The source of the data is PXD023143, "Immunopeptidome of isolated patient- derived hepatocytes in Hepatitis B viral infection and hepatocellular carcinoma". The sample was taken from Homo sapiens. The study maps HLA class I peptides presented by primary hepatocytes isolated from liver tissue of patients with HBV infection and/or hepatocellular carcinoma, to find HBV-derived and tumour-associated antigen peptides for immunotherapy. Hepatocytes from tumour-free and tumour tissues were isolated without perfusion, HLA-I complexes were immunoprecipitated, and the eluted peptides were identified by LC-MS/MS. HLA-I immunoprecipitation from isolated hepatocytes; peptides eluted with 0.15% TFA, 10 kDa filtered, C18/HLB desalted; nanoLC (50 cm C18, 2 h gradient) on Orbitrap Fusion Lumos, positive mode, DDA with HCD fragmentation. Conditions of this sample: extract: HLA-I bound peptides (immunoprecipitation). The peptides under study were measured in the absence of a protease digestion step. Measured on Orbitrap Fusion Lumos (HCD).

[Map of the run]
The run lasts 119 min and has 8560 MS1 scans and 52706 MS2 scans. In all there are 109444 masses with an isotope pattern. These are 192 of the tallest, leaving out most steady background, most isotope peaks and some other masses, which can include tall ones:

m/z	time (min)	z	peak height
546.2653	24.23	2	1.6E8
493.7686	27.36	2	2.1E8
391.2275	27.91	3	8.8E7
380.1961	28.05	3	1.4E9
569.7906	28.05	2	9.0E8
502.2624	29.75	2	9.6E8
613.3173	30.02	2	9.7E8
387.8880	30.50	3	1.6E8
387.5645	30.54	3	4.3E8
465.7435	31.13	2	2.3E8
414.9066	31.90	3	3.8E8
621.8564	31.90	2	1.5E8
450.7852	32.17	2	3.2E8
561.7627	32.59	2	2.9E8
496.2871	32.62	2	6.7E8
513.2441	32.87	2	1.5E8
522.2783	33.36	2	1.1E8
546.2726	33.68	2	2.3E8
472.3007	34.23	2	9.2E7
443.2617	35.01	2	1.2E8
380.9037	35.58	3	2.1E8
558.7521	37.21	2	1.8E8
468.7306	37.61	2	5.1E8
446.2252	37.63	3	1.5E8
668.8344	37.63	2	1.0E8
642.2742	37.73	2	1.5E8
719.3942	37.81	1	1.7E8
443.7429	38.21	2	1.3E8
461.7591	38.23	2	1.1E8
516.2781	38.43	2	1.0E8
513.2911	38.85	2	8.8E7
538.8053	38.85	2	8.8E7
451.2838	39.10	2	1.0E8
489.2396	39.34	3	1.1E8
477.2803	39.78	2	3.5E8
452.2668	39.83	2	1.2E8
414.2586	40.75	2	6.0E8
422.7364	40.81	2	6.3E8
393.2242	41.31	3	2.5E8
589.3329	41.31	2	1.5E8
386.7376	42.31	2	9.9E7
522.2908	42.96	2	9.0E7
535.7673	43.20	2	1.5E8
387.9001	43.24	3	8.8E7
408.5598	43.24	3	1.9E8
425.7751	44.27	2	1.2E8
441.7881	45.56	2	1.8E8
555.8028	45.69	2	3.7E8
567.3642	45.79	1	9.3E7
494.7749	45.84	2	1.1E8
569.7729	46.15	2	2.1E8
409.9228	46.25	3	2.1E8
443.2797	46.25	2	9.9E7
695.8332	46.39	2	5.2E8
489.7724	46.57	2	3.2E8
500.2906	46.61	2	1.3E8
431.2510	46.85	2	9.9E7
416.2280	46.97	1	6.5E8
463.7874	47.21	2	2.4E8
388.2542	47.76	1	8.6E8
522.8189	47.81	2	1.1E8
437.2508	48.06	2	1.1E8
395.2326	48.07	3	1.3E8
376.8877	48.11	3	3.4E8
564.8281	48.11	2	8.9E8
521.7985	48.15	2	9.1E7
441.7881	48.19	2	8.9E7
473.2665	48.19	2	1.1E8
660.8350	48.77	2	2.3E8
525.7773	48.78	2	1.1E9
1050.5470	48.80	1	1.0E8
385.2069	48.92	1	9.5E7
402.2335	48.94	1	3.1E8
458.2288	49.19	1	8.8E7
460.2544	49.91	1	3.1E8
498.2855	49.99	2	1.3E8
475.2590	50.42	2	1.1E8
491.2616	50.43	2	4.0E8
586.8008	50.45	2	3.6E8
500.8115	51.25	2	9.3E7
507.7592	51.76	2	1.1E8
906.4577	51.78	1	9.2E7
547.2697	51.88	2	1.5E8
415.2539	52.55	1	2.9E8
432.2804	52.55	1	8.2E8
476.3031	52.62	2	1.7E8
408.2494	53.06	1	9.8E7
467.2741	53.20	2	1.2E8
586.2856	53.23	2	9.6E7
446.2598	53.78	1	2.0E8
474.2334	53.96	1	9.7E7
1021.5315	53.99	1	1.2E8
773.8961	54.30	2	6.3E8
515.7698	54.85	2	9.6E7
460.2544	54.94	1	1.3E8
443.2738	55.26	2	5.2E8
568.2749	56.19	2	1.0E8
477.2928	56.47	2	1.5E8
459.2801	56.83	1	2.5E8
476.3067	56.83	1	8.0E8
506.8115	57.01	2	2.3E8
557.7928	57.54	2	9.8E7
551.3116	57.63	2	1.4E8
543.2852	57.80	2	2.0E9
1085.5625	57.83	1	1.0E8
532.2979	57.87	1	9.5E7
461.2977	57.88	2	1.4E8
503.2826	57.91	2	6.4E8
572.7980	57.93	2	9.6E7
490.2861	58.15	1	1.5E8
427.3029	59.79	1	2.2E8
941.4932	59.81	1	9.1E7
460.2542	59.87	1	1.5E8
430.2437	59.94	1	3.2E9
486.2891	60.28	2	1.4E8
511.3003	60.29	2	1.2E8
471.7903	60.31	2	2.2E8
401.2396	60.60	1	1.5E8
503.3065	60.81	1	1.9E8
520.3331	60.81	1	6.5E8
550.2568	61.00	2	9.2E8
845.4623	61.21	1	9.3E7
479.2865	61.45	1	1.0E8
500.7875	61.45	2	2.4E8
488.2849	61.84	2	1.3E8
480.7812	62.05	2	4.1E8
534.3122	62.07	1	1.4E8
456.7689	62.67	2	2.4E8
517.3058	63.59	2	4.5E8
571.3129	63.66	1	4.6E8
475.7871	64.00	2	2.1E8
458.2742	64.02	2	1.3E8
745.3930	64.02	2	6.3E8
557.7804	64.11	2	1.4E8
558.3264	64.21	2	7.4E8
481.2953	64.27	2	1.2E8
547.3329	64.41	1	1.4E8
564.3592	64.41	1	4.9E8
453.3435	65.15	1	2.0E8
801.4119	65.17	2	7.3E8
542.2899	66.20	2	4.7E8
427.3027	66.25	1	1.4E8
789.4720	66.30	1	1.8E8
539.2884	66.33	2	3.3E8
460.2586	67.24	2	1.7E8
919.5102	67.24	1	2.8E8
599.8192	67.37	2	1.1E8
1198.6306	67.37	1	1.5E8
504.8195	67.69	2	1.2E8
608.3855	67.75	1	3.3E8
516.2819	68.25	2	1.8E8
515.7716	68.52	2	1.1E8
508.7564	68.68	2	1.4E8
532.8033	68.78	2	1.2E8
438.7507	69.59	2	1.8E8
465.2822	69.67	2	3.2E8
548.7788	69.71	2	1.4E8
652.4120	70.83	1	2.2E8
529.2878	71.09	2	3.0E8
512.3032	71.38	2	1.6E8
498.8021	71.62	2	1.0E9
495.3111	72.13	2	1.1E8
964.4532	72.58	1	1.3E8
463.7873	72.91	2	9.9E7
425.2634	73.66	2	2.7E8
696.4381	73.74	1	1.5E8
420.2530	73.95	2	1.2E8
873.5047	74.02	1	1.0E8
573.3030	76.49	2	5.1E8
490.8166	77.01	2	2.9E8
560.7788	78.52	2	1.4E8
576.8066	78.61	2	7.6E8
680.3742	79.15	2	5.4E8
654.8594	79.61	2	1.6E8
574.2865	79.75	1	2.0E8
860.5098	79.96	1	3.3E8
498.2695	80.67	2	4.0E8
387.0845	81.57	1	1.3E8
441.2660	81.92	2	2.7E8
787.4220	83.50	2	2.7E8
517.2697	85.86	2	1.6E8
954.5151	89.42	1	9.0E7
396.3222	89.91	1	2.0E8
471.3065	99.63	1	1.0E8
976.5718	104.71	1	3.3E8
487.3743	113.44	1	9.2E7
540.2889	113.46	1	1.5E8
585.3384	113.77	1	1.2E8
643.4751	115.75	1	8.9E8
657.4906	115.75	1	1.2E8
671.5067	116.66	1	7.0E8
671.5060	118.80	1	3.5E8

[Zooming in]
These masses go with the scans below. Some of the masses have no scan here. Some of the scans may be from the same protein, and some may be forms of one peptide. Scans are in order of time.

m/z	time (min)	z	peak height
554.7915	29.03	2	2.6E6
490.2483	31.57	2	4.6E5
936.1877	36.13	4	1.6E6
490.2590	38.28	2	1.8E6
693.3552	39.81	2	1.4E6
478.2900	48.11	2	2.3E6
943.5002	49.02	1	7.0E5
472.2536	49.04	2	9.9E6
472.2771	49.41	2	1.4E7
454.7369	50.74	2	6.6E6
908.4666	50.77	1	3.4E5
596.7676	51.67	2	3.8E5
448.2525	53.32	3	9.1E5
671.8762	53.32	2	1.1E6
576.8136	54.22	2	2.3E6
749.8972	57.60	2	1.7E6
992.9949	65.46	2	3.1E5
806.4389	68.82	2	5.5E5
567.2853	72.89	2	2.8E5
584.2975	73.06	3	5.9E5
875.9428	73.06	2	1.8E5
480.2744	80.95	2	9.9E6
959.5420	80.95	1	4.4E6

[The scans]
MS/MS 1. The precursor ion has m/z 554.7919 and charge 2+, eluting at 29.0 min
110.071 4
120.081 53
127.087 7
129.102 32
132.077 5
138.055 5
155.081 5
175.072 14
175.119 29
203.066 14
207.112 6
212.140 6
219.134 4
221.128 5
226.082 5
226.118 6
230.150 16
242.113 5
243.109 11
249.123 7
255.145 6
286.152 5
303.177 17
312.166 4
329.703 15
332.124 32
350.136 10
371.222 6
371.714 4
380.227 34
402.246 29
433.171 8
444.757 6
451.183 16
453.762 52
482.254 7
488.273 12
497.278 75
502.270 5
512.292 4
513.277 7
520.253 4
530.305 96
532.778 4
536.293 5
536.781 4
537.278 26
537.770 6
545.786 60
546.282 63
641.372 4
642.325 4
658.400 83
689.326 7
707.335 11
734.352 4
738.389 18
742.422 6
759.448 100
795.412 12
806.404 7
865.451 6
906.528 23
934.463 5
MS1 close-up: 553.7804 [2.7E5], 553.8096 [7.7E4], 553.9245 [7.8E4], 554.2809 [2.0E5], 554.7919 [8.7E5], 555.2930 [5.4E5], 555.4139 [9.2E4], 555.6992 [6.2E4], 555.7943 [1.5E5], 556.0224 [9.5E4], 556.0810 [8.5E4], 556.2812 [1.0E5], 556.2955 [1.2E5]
Top candidate: DSFTKQVQR (almost certain, 99%)
From: Regucalcin (RGN, Q15493)
Identified fragments:
759.448,y6
530.305,y4
658.400,y5
497.278,y8++
546.282,parent-NH3++
545.786,parent-H2O++
120.081,immonium F
453.762,y7++
380.227,y6++
332.124,b3-H2O
402.246,y3
175.119,y1
303.177,y2
230.150,int TK
451.183,b4
329.703,y5++
203.066,b2
175.072,a2
488.273,y8-H2O++
707.335,b6
350.136,b3
433.171,b4-H2O
689.326,b6-H2O
513.277,y4-NH3
806.404,b7
249.123,int FT
212.140,int TK-H2O
444.757,y7-H2O++
371.222,y6-H2O++
742.422,y6-NH3
221.128,int FT-CO
286.152,y2-NH3
934.463,b8
371.714,y6-NH3++
512.292,y4-H2O
641.372,y5-NH3

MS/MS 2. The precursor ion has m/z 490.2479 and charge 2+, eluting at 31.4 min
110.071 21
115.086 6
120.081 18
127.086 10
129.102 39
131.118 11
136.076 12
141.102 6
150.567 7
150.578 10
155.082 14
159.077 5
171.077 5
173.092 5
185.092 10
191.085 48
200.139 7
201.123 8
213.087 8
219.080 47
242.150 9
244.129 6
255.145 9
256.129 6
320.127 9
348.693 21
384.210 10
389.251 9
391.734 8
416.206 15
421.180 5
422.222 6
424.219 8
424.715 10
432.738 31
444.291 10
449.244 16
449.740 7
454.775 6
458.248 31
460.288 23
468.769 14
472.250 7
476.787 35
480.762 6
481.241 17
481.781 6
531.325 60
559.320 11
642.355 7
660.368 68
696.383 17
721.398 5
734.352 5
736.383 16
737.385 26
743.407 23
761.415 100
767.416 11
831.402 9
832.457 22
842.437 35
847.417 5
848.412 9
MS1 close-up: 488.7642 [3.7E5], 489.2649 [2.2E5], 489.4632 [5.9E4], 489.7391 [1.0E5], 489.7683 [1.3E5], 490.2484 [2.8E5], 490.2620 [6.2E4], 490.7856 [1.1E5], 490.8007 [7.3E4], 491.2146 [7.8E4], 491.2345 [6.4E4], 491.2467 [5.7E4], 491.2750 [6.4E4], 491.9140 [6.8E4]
Top candidate: M[Oxidation]ATEAARTL (almost certain, 99%)
From: Laminin subunit gamma-3 (LAMC3, Q9Y6N6)
Identified fragments:
761.415,y7
660.368,y6
531.325,y5
191.085,a2
219.080,b2
458.248,parent-CH4SO++
743.407,y7-H2O
460.288,y4
832.457,y8
481.241,parent-H2O++
155.082,b2-CH4SO
320.127,b3
389.251,y3
642.355,y6-H2O
256.129,b3-CH4SO
173.092,int AT

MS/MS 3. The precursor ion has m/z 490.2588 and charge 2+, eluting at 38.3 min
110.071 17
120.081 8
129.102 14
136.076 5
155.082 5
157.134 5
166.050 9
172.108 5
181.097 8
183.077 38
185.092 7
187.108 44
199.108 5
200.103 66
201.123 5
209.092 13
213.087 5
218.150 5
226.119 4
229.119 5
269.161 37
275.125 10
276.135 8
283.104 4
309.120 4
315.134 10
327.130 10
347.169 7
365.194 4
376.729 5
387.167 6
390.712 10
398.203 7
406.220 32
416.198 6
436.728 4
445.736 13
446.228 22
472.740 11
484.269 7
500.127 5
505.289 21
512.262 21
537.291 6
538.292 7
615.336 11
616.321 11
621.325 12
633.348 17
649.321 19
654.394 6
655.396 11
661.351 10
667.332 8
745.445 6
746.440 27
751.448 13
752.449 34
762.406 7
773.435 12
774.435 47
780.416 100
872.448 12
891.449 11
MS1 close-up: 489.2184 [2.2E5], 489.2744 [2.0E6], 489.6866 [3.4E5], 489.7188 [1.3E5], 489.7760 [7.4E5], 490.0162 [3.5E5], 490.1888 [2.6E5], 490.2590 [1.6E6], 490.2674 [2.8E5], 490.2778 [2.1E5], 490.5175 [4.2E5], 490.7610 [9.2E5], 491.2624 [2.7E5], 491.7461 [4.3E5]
Top candidate: AQFQVHHI (almost certain, 99%)
From: Laminin subunit gamma-3 (LAMC3, Q9Y6N6)
Identified fragments:
780.416,y6
200.103,b2
183.077,b2-NH3
269.161,y2
406.220,y3
446.228,y7-NH3++
505.289,y4
512.262,int FQVH
633.348,y5
110.071,immonium H
891.449,y7-NH3
616.321,y5-NH3
275.125,int HH
390.712,y6++
276.135,int QF
120.081,immonium F
347.169,b3
416.198,b7-NH3++
172.108,a2
365.194,int QVH

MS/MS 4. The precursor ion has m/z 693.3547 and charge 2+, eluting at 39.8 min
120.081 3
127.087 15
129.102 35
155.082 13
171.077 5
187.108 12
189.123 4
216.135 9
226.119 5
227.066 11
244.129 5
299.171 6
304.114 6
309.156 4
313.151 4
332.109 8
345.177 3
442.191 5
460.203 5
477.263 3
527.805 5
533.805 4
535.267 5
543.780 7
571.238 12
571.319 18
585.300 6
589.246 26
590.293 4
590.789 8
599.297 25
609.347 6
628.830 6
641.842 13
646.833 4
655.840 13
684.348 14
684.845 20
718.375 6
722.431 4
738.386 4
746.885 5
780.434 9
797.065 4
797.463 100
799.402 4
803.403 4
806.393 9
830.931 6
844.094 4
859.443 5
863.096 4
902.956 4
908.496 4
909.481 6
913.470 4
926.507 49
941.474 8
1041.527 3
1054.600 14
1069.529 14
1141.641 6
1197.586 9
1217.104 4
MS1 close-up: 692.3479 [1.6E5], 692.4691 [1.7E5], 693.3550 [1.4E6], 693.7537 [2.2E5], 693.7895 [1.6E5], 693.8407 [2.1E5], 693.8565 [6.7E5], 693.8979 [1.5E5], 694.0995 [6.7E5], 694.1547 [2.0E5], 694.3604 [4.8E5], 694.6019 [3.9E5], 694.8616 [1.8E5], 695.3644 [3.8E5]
Top candidate: [Acetyl]-SDSKEPRVQQLG (almost certain, 99%)
From: C-type lectin domain family 4 member M (CLEC4M, Q9H2X3)
Identified fragments:
797.463,y7
926.507,y8
589.246,b5
599.297,b10++
684.845,parent-NH3++
571.319,y10++
1069.529,b9
684.348,parent-H2O++
1054.600,y9
655.840,b11++
571.238,b5-H2O
227.066,b2-H2O
216.135,int SK
780.434,y7-NH3
1197.586,b10
941.474,b8
332.109,b3
590.789,b10-NH3++
909.481,y8-NH3
1141.641,y10
299.171,y3-H2O
304.114,a3
628.830,y11++
609.347,int PRVQQ
535.267,b9++
460.203,b4
442.191,b4-H2O
527.805,y9++
189.123,y2
646.833,b11-H2O++
590.293,b10-H2O++
913.470,a8
908.496,y8-H2O
722.431,int PRVQQL
1041.527,a9
345.177,int SKE

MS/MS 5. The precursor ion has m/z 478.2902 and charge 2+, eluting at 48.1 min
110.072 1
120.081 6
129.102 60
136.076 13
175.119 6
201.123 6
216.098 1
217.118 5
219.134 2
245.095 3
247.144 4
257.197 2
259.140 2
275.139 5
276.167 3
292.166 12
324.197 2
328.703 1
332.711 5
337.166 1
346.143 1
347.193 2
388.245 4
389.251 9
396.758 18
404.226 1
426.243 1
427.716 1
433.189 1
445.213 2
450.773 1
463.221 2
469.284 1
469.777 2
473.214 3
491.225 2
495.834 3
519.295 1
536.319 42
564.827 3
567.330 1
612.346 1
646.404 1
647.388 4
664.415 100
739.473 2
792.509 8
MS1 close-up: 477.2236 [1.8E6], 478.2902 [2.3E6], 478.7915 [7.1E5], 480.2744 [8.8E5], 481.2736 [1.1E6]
Top candidate: YKKFLTR (highly likely, 90%)
Identified fragments:
664.415,y5
536.319,y4
396.758,y6++
136.076,immonium Y
292.166,b2
389.251,y3
792.509,y6
175.119,y1
120.081,immonium F
275.139,b2-NH3
332.711,y5++
647.388,y5-NH3
388.245,y6-NH3++
276.167,y2
257.197,int KK
324.197,y5-NH3++
469.777,parent-NH3++
259.140,y2-NH3
567.330,b4
646.404,y5-H2O
519.295,y4-NH3
469.284,parent-H2O++

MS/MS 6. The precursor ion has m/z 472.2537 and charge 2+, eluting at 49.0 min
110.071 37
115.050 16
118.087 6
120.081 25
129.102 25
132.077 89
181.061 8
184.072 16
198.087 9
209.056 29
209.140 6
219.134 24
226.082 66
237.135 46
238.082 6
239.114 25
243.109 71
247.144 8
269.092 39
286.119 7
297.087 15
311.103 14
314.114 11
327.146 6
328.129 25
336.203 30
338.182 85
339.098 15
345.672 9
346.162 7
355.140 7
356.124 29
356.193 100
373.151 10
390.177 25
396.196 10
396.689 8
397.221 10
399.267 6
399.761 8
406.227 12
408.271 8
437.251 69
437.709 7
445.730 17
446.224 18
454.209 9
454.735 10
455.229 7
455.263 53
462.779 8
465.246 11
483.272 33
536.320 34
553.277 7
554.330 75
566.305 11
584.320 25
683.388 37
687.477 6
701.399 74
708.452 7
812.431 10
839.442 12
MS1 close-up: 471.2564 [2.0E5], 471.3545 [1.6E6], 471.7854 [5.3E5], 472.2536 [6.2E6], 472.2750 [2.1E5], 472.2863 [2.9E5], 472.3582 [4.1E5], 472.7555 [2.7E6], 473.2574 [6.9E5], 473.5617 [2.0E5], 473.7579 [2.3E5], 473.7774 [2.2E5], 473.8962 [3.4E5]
Top candidate: NQFVVHTV (almost certain, 99%)
From: WASH complex subunit 3 (WASHC3, Q9Y3C0)
Identified fragments:
356.193,y3
338.182,y3-H2O
554.330,y5
701.399,y6
243.109,b2
437.251,y4-H2O
226.082,b2-NH3
455.263,y4
237.135,int VH
110.071,immonium H
683.388,y6-H2O
536.320,y5-H2O
483.272,int FVVH
336.203,int VVH
390.177,b3
120.081,immonium F
239.114,int HT
219.134,y2
406.227,y7-H2O++
373.151,b3-NH3
812.431,y7-NH3
247.144,int FV
209.140,int VH-CO
118.087,y1

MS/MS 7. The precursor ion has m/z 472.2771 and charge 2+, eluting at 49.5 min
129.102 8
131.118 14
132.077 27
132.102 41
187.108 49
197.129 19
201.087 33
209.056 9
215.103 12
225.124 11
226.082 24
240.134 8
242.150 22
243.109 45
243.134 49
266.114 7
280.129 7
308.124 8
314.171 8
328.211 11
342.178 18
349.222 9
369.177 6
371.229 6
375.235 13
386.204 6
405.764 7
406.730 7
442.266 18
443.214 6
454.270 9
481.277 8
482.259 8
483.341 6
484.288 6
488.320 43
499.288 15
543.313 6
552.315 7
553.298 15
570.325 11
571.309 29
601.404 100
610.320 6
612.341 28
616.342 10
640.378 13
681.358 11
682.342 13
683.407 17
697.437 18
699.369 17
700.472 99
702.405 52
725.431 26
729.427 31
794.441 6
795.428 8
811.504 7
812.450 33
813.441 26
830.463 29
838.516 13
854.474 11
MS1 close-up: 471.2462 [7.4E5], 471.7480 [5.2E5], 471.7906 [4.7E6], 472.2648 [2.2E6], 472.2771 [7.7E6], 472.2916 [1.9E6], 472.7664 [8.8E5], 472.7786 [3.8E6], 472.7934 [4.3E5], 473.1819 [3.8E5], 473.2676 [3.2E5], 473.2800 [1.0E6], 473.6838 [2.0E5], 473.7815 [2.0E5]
Top candidate: IQKELAEI (more likely than not, 70%); or LQKELAEL (less likely, 15%); or LQKEIAEL (less likely, 15%)
From: Ubiquitin-conjugating enzyme E2 E2 (UBE2E2, Q96LR5) (or a close relative)
Identified fragments (best match):
702.405,y6
243.134,y2-H2O
132.102,y1
812.450,b7
830.463,y7
813.441,y7-NH3
242.150,b2
442.266,int KELA
683.407,b6
499.288,b4
225.124,b2-NH3
795.428,b7-NH3
482.259,b4-NH3
481.277,b4-H2O
314.171,y3-H2O
406.730,b7++
794.441,b7-H2O
371.229,int KEL
443.214,int ELAE
386.204,int QKE
Further peaks fit a co-eluting peptide: NQVILRTV, 2+, precursor 471.79. Ions: b2 243.109, b3 342.178, y3 375.235, y4 488.320, y5 601.404, y6 700.472

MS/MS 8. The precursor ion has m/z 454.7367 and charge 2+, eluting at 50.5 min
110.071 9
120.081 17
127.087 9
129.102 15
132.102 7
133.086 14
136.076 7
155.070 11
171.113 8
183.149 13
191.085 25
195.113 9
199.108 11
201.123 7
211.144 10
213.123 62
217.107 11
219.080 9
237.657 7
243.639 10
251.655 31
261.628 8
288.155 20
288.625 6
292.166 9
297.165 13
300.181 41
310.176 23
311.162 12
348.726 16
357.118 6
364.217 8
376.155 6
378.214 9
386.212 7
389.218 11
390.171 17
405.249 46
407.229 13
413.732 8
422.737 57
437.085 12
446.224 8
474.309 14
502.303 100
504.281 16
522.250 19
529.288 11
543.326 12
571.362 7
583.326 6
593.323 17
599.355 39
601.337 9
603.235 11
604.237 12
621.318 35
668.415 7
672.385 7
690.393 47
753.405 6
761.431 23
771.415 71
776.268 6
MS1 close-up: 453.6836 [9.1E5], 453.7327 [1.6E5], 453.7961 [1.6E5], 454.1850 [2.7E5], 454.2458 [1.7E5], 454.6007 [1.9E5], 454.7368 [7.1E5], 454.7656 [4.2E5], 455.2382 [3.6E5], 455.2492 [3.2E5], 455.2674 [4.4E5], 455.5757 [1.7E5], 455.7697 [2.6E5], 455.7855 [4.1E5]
Top candidate: M[Oxidation]AFRVPTA (almost certain, 99%)
From: Glyceraldehyde-3-phosphate dehydrogenase (GAPDH, P04406)
Identified fragments:
422.737,parent-CH4SO++
690.393,y6
621.318,b5
191.085,a2
761.431,y7
288.155,y3
522.250,b4
593.323,a5
120.081,immonium F
311.162,b5++
543.326,y5
219.080,b2
261.628,b4++
446.224,parent-NH3++
672.385,y6-H2O

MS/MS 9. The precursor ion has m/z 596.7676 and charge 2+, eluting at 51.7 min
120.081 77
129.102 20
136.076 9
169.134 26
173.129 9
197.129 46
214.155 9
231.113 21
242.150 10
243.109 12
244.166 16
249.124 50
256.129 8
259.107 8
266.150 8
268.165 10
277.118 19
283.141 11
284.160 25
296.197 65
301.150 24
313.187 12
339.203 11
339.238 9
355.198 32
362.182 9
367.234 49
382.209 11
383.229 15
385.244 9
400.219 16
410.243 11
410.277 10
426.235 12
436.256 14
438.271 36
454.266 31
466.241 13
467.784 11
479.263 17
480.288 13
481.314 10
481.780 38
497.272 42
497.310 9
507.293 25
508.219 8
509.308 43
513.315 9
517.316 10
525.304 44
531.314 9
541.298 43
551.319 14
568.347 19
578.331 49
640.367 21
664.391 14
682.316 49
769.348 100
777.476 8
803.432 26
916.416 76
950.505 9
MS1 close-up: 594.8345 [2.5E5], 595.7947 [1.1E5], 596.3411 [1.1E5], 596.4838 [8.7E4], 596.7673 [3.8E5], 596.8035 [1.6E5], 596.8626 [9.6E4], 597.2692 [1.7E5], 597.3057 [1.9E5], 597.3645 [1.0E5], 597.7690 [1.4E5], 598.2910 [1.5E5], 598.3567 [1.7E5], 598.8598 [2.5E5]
Top candidate: EFFSSEQYR (almost certain, 99%)
From: 3-hydroxyanthranilate 3,4-dioxygenase (HAAO, P46952)
Identified fragments:
769.348,y6
120.081,immonium F
916.416,y7
249.124,a2
682.316,y5
277.118,b2
466.241,y3
136.076,immonium Y
259.107,b2-H2O

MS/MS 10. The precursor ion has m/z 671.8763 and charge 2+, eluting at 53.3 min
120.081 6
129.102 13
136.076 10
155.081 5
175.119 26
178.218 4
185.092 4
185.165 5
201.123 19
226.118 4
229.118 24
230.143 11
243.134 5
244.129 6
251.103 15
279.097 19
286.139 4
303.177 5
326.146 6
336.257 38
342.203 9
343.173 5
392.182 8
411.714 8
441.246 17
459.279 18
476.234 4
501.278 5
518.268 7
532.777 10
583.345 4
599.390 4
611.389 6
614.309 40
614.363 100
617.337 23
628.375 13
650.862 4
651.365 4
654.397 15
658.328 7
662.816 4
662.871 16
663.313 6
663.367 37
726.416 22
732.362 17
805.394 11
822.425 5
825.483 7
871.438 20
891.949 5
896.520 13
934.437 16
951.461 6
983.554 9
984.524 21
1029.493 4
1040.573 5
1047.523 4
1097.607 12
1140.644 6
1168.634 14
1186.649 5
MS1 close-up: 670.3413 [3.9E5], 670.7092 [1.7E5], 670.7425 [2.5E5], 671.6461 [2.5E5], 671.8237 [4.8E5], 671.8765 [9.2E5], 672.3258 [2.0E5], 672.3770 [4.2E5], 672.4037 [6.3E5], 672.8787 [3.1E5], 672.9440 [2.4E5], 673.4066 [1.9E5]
Top candidate: DILLRDVASGQR (almost certain, 99%)
From: Probable gluconokinase (IDNK, Q5T6J7)
Identified fragments:
614.363,y11++
663.367,parent-NH3++
175.119,y1
229.118,b2
617.337,y6
726.416,b6
984.524,y9-NH3
871.438,y8-NH3
201.123,a2
732.362,y7
662.871,parent-H2O++
1168.634,b11
896.520,b8
1097.607,y10-NH3
342.203,b3
983.554,b9
518.268,y5
825.483,b7
1140.644,a11
611.389,b5
1040.573,b10
343.173,y3-NH3
501.278,y9++
303.177,y2
286.139,int DVA

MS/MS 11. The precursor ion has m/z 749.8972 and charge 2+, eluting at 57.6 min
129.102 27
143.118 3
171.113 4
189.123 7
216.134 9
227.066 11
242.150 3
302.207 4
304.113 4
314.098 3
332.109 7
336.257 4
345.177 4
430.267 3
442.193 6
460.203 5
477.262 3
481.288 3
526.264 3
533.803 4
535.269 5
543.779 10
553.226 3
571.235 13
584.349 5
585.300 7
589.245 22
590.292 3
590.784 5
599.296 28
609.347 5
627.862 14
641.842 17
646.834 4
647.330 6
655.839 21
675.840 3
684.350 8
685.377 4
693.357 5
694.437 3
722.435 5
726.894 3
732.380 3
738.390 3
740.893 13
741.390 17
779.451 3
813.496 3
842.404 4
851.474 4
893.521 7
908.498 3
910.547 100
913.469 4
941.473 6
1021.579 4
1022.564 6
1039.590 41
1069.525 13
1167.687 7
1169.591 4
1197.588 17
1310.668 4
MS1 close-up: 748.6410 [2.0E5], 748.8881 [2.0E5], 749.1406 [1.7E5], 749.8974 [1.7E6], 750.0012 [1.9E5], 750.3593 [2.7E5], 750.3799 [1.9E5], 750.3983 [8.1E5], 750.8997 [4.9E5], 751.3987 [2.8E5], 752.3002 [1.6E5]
Relative to scan 4, the neutral mass is about 113.09 Da heavier. Shared peaks include scan 4's b4, b5, b8, b9, b9++, b10, b10++ and b11++. Moved by the same mass, divided by the ion's charge: that scan's y2 to 302.207 (y3 here), y7 to 910.547 (y8 here), y8 to 1039.590 (y9 here), y9 to 1167.687 (y10 here), y9++ to 584.349 (y10++ here).
Top candidate: [Acetyl]-SDSKEPRVQQLGL (almost certain, 99%)
From: C-type lectin domain family 4 member M (CLEC4M, Q9H2X3)
Identified fragments:
910.547,y8
1039.590,y9
599.296,b10++
589.245,b5
655.839,b11++
1197.588,b10
741.390,parent-NH3++
627.862,y11++
1069.525,b9
740.893,parent-H2O++
571.235,b5-H2O
227.066,b2-H2O
216.134,int SK
684.350,b12++
1167.687,y10
893.521,y8-NH3
189.123,y2
332.109,b3
442.193,b4-H2O
647.330,b11-NH3++
941.473,b8
1022.564,y9-NH3
722.435,int PRVQQL
590.784,b10-NH3++
584.349,y10++
535.269,b9++
609.347,int PRVQQ
460.203,b4
1169.591,a10
1021.579,y9-H2O
685.377,y12++
304.113,a3
302.207,y3
913.469,a8
171.113,y2-H2O
646.834,b11-H2O++
345.177,int SKE
842.404,b7
1310.668,b11
314.098,b3-H2O
590.292,b10-H2O++
675.840,b12-NH3++
481.288,int PRVQ
813.496,y7
430.267,y4
526.264,b9-H2O++
242.150,int QL

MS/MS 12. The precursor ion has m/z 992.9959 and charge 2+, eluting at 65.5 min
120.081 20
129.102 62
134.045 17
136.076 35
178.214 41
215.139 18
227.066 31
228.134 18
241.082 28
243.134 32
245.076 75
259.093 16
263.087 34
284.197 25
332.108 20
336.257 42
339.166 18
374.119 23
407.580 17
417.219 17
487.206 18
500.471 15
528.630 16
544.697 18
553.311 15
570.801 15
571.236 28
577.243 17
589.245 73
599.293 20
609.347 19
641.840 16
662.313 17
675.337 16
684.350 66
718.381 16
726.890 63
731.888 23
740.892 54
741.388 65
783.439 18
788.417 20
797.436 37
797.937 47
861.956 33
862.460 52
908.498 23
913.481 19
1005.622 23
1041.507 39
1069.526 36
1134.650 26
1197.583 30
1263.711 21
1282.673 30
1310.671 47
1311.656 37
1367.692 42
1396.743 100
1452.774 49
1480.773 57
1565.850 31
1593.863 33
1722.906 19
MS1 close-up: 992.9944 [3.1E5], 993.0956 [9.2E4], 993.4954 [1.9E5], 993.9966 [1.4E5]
Compared with scan 11, this peptide measures about 486.20 Da heavier. Recurring here: that scan's b3, b5, b9, b10, b10++, b11 and b12++. Shifted by that mass: scan 11's y8 to 1396.743 (y12 here).
Top candidate: [Acetyl]-SDSKEPRVQQLGLLEED (almost certain, 99%)
From: C-type lectin domain family 4 member M (CLEC4M, Q9H2X3)
Identified fragments:
1396.743,y12
245.076,b2
589.245,b5
684.350,b12++
741.388,b13++ 13C
1480.773,b13
740.892,b13++
862.460,b15++ 13C
1452.774,a13
797.937,b14++ 13C
1310.671,b11
1367.692,b12
797.436,b14++
1069.526,b9
263.087,y2
1593.863,b14
861.956,b15++
243.134,int LE
227.066,b2-H2O
1197.583,b10
1282.673,y11-NH3
241.082,int EE-H2O
571.236,b5-H2O
284.197,int LGL
374.119,y3-H2O
731.888,b13-H2O++
332.108,b3
599.293,b10++
1722.906,b15
609.347,int PRVQQ
487.206,y4-H2O
215.139,int LE-CO
228.134,int VQ
134.045,y1
675.337,b12-H2O++
259.093,int EE
641.840,y11-NH3++

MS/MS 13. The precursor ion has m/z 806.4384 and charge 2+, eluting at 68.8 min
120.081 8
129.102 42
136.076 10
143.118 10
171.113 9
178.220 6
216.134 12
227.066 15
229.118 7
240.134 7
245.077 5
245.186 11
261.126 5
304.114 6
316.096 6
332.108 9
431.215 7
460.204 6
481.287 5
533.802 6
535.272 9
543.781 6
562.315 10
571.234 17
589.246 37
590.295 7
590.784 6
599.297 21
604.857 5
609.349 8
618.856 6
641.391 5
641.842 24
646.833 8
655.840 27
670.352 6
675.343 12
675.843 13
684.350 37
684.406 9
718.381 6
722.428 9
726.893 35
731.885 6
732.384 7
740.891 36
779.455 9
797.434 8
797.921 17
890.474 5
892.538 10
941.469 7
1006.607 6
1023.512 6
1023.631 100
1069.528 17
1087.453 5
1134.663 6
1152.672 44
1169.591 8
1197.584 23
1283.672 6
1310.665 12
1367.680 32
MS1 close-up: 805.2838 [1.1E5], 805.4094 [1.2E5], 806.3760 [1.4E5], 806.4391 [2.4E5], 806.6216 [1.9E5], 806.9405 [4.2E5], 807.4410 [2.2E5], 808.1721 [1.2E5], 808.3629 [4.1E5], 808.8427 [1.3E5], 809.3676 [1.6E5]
Compared with scan 11, the neutral mass is about 113.08 Da heavier. Shared peaks include scan 11's b8, b9, b9++, b10, b10++, b11, b11++ and b12++. Moved by the same mass, divided by the ion's charge: scan 11's y8 to 1023.631 (y9 here), y9 to 1152.672 (y10 here), y11++ to 684.406 (y12++ here).
Top candidate: [Acetyl]-SDSKEPRVQQLGLL (almost certain, 99%)
From: C-type lectin domain family 4 member M (CLEC4M, Q9H2X3)
Identified fragments:
1023.631,y9
1152.672,y10
684.350,b12++
589.246,b5
740.891,b13++
1367.680,b12
655.840,b11++
1197.584,b10
599.297,b10++
1069.528,b9
571.234,b5-H2O
797.921,parent-NH3++
227.066,b2-H2O
675.843,b12-H2O++ 13C
675.343,b12-H2O++
216.134,int SK
1310.665,b11
245.186,y2
143.118,int LG-CO
535.272,b9++
332.108,b3
171.113,int LG
684.406,y12++
722.428,int PRVQQL
1169.591,a10
609.349,int PRVQQ
646.833,b11-H2O++
797.434,parent-H2O++
941.469,b8
732.384,b13-NH3++
590.295,b10-H2O++
1006.607,y9-NH3
304.114,a3
460.204,b4
590.784,b10-NH3++
731.885,b13-H2O++
1134.663,y10-H2O
481.287,int PRVQ
245.077,b2

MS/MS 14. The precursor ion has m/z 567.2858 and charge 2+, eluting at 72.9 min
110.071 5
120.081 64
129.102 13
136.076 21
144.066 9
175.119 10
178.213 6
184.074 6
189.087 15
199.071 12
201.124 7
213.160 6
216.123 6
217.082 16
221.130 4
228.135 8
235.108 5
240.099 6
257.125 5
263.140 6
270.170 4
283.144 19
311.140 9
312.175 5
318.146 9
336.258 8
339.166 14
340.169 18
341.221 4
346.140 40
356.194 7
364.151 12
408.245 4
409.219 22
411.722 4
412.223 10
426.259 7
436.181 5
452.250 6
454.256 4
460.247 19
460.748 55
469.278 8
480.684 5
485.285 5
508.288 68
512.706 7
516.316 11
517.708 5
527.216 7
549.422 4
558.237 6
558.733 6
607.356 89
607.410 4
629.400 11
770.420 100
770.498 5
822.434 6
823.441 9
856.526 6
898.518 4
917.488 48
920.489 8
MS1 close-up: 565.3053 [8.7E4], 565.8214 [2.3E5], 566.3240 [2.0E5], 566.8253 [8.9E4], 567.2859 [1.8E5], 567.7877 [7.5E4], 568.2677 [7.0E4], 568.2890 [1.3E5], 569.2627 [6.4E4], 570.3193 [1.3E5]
Top candidate: DTFYVVSFR (almost certain, 99%)
From: Cyclic AMP-dependent transcription factor ATF-6 alpha (ATF6, P18850) (or a close relative)
Identified fragments:
770.420,y6
607.356,y5
508.288,y4
120.081,immonium F
917.488,y7
346.140,b3-H2O
409.219,y3
136.076,immonium Y
283.144,int FY-CO
217.082,b2
189.087,a2
199.071,b2-H2O
364.151,b3
175.119,y1
311.140,int FY
527.216,b4
263.140,int YV
235.108,int SF

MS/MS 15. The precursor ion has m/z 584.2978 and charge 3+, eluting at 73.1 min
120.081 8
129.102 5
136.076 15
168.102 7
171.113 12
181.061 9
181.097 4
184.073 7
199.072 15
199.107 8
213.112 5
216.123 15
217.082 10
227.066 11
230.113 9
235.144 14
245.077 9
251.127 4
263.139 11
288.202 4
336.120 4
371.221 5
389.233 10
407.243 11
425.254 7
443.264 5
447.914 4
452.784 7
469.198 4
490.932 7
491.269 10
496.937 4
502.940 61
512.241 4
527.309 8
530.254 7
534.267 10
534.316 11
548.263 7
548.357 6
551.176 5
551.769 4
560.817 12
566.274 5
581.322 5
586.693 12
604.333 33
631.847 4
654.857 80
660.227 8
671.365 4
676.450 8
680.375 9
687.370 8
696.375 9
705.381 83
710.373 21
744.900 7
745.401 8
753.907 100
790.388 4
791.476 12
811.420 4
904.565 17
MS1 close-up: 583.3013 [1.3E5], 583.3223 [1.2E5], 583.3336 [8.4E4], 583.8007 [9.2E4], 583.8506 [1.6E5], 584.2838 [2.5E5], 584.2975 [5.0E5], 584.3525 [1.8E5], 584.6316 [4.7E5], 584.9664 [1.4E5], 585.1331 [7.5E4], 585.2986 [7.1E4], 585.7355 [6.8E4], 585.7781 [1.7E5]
Top candidate: EDPTTSGIRLFPRDF (almost certain, 99%)
From: C-type lectin domain family 4 member M (CLEC4M, Q9H2X3)
Identified fragments:
753.907,y13++
705.381,y12++
654.857,y11++
502.940,y13+++
604.333,y10++
171.113,int GI
560.817,y9++
227.066,b2-H2O
534.267,y4
217.082,a2
696.375,y12-H2O++
245.077,b2
745.401,y13-H2O++ 13C
120.081,immonium F
199.107,int PT
744.900,y13-H2O++
181.097,int PT-H2O
811.420,y14++

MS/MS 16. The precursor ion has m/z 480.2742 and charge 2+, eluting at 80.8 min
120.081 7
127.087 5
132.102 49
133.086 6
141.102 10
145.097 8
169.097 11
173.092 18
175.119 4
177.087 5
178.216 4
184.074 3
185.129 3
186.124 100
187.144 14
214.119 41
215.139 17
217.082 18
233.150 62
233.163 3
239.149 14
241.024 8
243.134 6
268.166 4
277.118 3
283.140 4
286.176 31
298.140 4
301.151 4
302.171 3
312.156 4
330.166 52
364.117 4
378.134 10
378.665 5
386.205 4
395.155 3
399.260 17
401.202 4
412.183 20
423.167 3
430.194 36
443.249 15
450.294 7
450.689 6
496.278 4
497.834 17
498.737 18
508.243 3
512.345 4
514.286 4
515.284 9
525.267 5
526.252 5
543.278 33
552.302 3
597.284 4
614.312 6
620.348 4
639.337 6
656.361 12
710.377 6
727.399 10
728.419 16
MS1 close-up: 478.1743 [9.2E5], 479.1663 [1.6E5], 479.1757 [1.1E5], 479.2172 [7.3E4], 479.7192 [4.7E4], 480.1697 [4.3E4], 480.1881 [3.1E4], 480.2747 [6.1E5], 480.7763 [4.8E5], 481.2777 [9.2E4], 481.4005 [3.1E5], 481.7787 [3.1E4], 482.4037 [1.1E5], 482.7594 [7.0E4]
Top candidate: NVSEIIATI (almost certain, 99%)
From: Probable gluconokinase (IDNK, Q5T6J7)
Identified fragments:
186.124,a2
233.150,y2
330.166,int SEI
132.102,y1
214.119,b2
430.194,b4
543.278,b5
286.176,y3-H2O
412.183,b4-H2O
217.082,int SE
173.092,int AT
399.260,y4-H2O
215.139,y2-H2O
728.419,y7-H2O
443.249,int SEII
656.361,b6
727.399,b7
515.284,a5
145.097,int AT-CO
710.377,b7-NH3
243.134,int EI
639.337,b6-NH3
525.267,b5-H2O
526.252,b5-NH3
283.140,b3-H2O
312.156,int SEI-H2O
301.151,b3
512.345,y5-H2O
185.129,int IA

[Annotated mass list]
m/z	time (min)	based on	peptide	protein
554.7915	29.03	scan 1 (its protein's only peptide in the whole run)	DSFTKQVQR	RGN (rests on one peptide)
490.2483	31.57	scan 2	M[Oxidation]ATEAARTL	LAMC3
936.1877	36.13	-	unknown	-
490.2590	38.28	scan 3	AQFQVHHI	LAMC3
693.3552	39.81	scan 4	[Acetyl]-SDSKEPRVQQLG	CLEC4M
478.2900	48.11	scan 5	YKKFLTR	-
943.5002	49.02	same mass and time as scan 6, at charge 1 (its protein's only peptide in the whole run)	NQFVVHTV	WASHC3 (rests on one peptide)
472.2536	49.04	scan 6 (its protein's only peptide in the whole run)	NQFVVHTV	WASHC3 (rests on one peptide)
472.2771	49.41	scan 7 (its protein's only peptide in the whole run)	IQKELAEI (I or L uncertain)	UBE2E2 (or a close relative) (rests on one peptide)
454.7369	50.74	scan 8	M[Oxidation]AFRVPTA	GAPDH
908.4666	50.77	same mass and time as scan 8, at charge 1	M[Oxidation]AFRVPTA	GAPDH
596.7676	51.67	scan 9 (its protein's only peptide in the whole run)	EFFSSEQYR	HAAO (rests on one peptide)
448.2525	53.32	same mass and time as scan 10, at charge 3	DILLRDVASGQR	IDNK
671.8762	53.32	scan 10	DILLRDVASGQR	IDNK
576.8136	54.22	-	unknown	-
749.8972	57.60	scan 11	[Acetyl]-SDSKEPRVQQLGL	CLEC4M
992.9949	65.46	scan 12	[Acetyl]-SDSKEPRVQQLGLLEED	CLEC4M
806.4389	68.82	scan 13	[Acetyl]-SDSKEPRVQQLGLL	CLEC4M
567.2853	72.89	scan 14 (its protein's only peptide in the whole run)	DTFYVVSFR	ATF6 (or a close relative) (rests on one peptide)
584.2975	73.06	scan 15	EDPTTSGIRLFPRDF	CLEC4M
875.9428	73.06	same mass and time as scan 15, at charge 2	EDPTTSGIRLFPRDF	CLEC4M
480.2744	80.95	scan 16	NVSEIIATI	IDNK
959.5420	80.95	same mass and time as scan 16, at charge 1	NVSEIIATI	IDNK

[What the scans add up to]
- Scans 2 and 3: 2 peptides of Laminin subunit gamma-3 (LAMC3, Q9Y6N6). These scans cover residues 493-500 and 1285-1293 of its 1575 residues.
- Scans 4, 11, 12, 13 and 15: 5 peptides of C-type lectin domain family 4 member M (CLEC4M, Q9H2X3). These scans cover residues 2-31 of its 399 residues.
- Scans 10 and 16: 2 peptides of Probable gluconokinase (IDNK, Q5T6J7). These scans cover residues 67-78 and 172-180 of its 187 residues.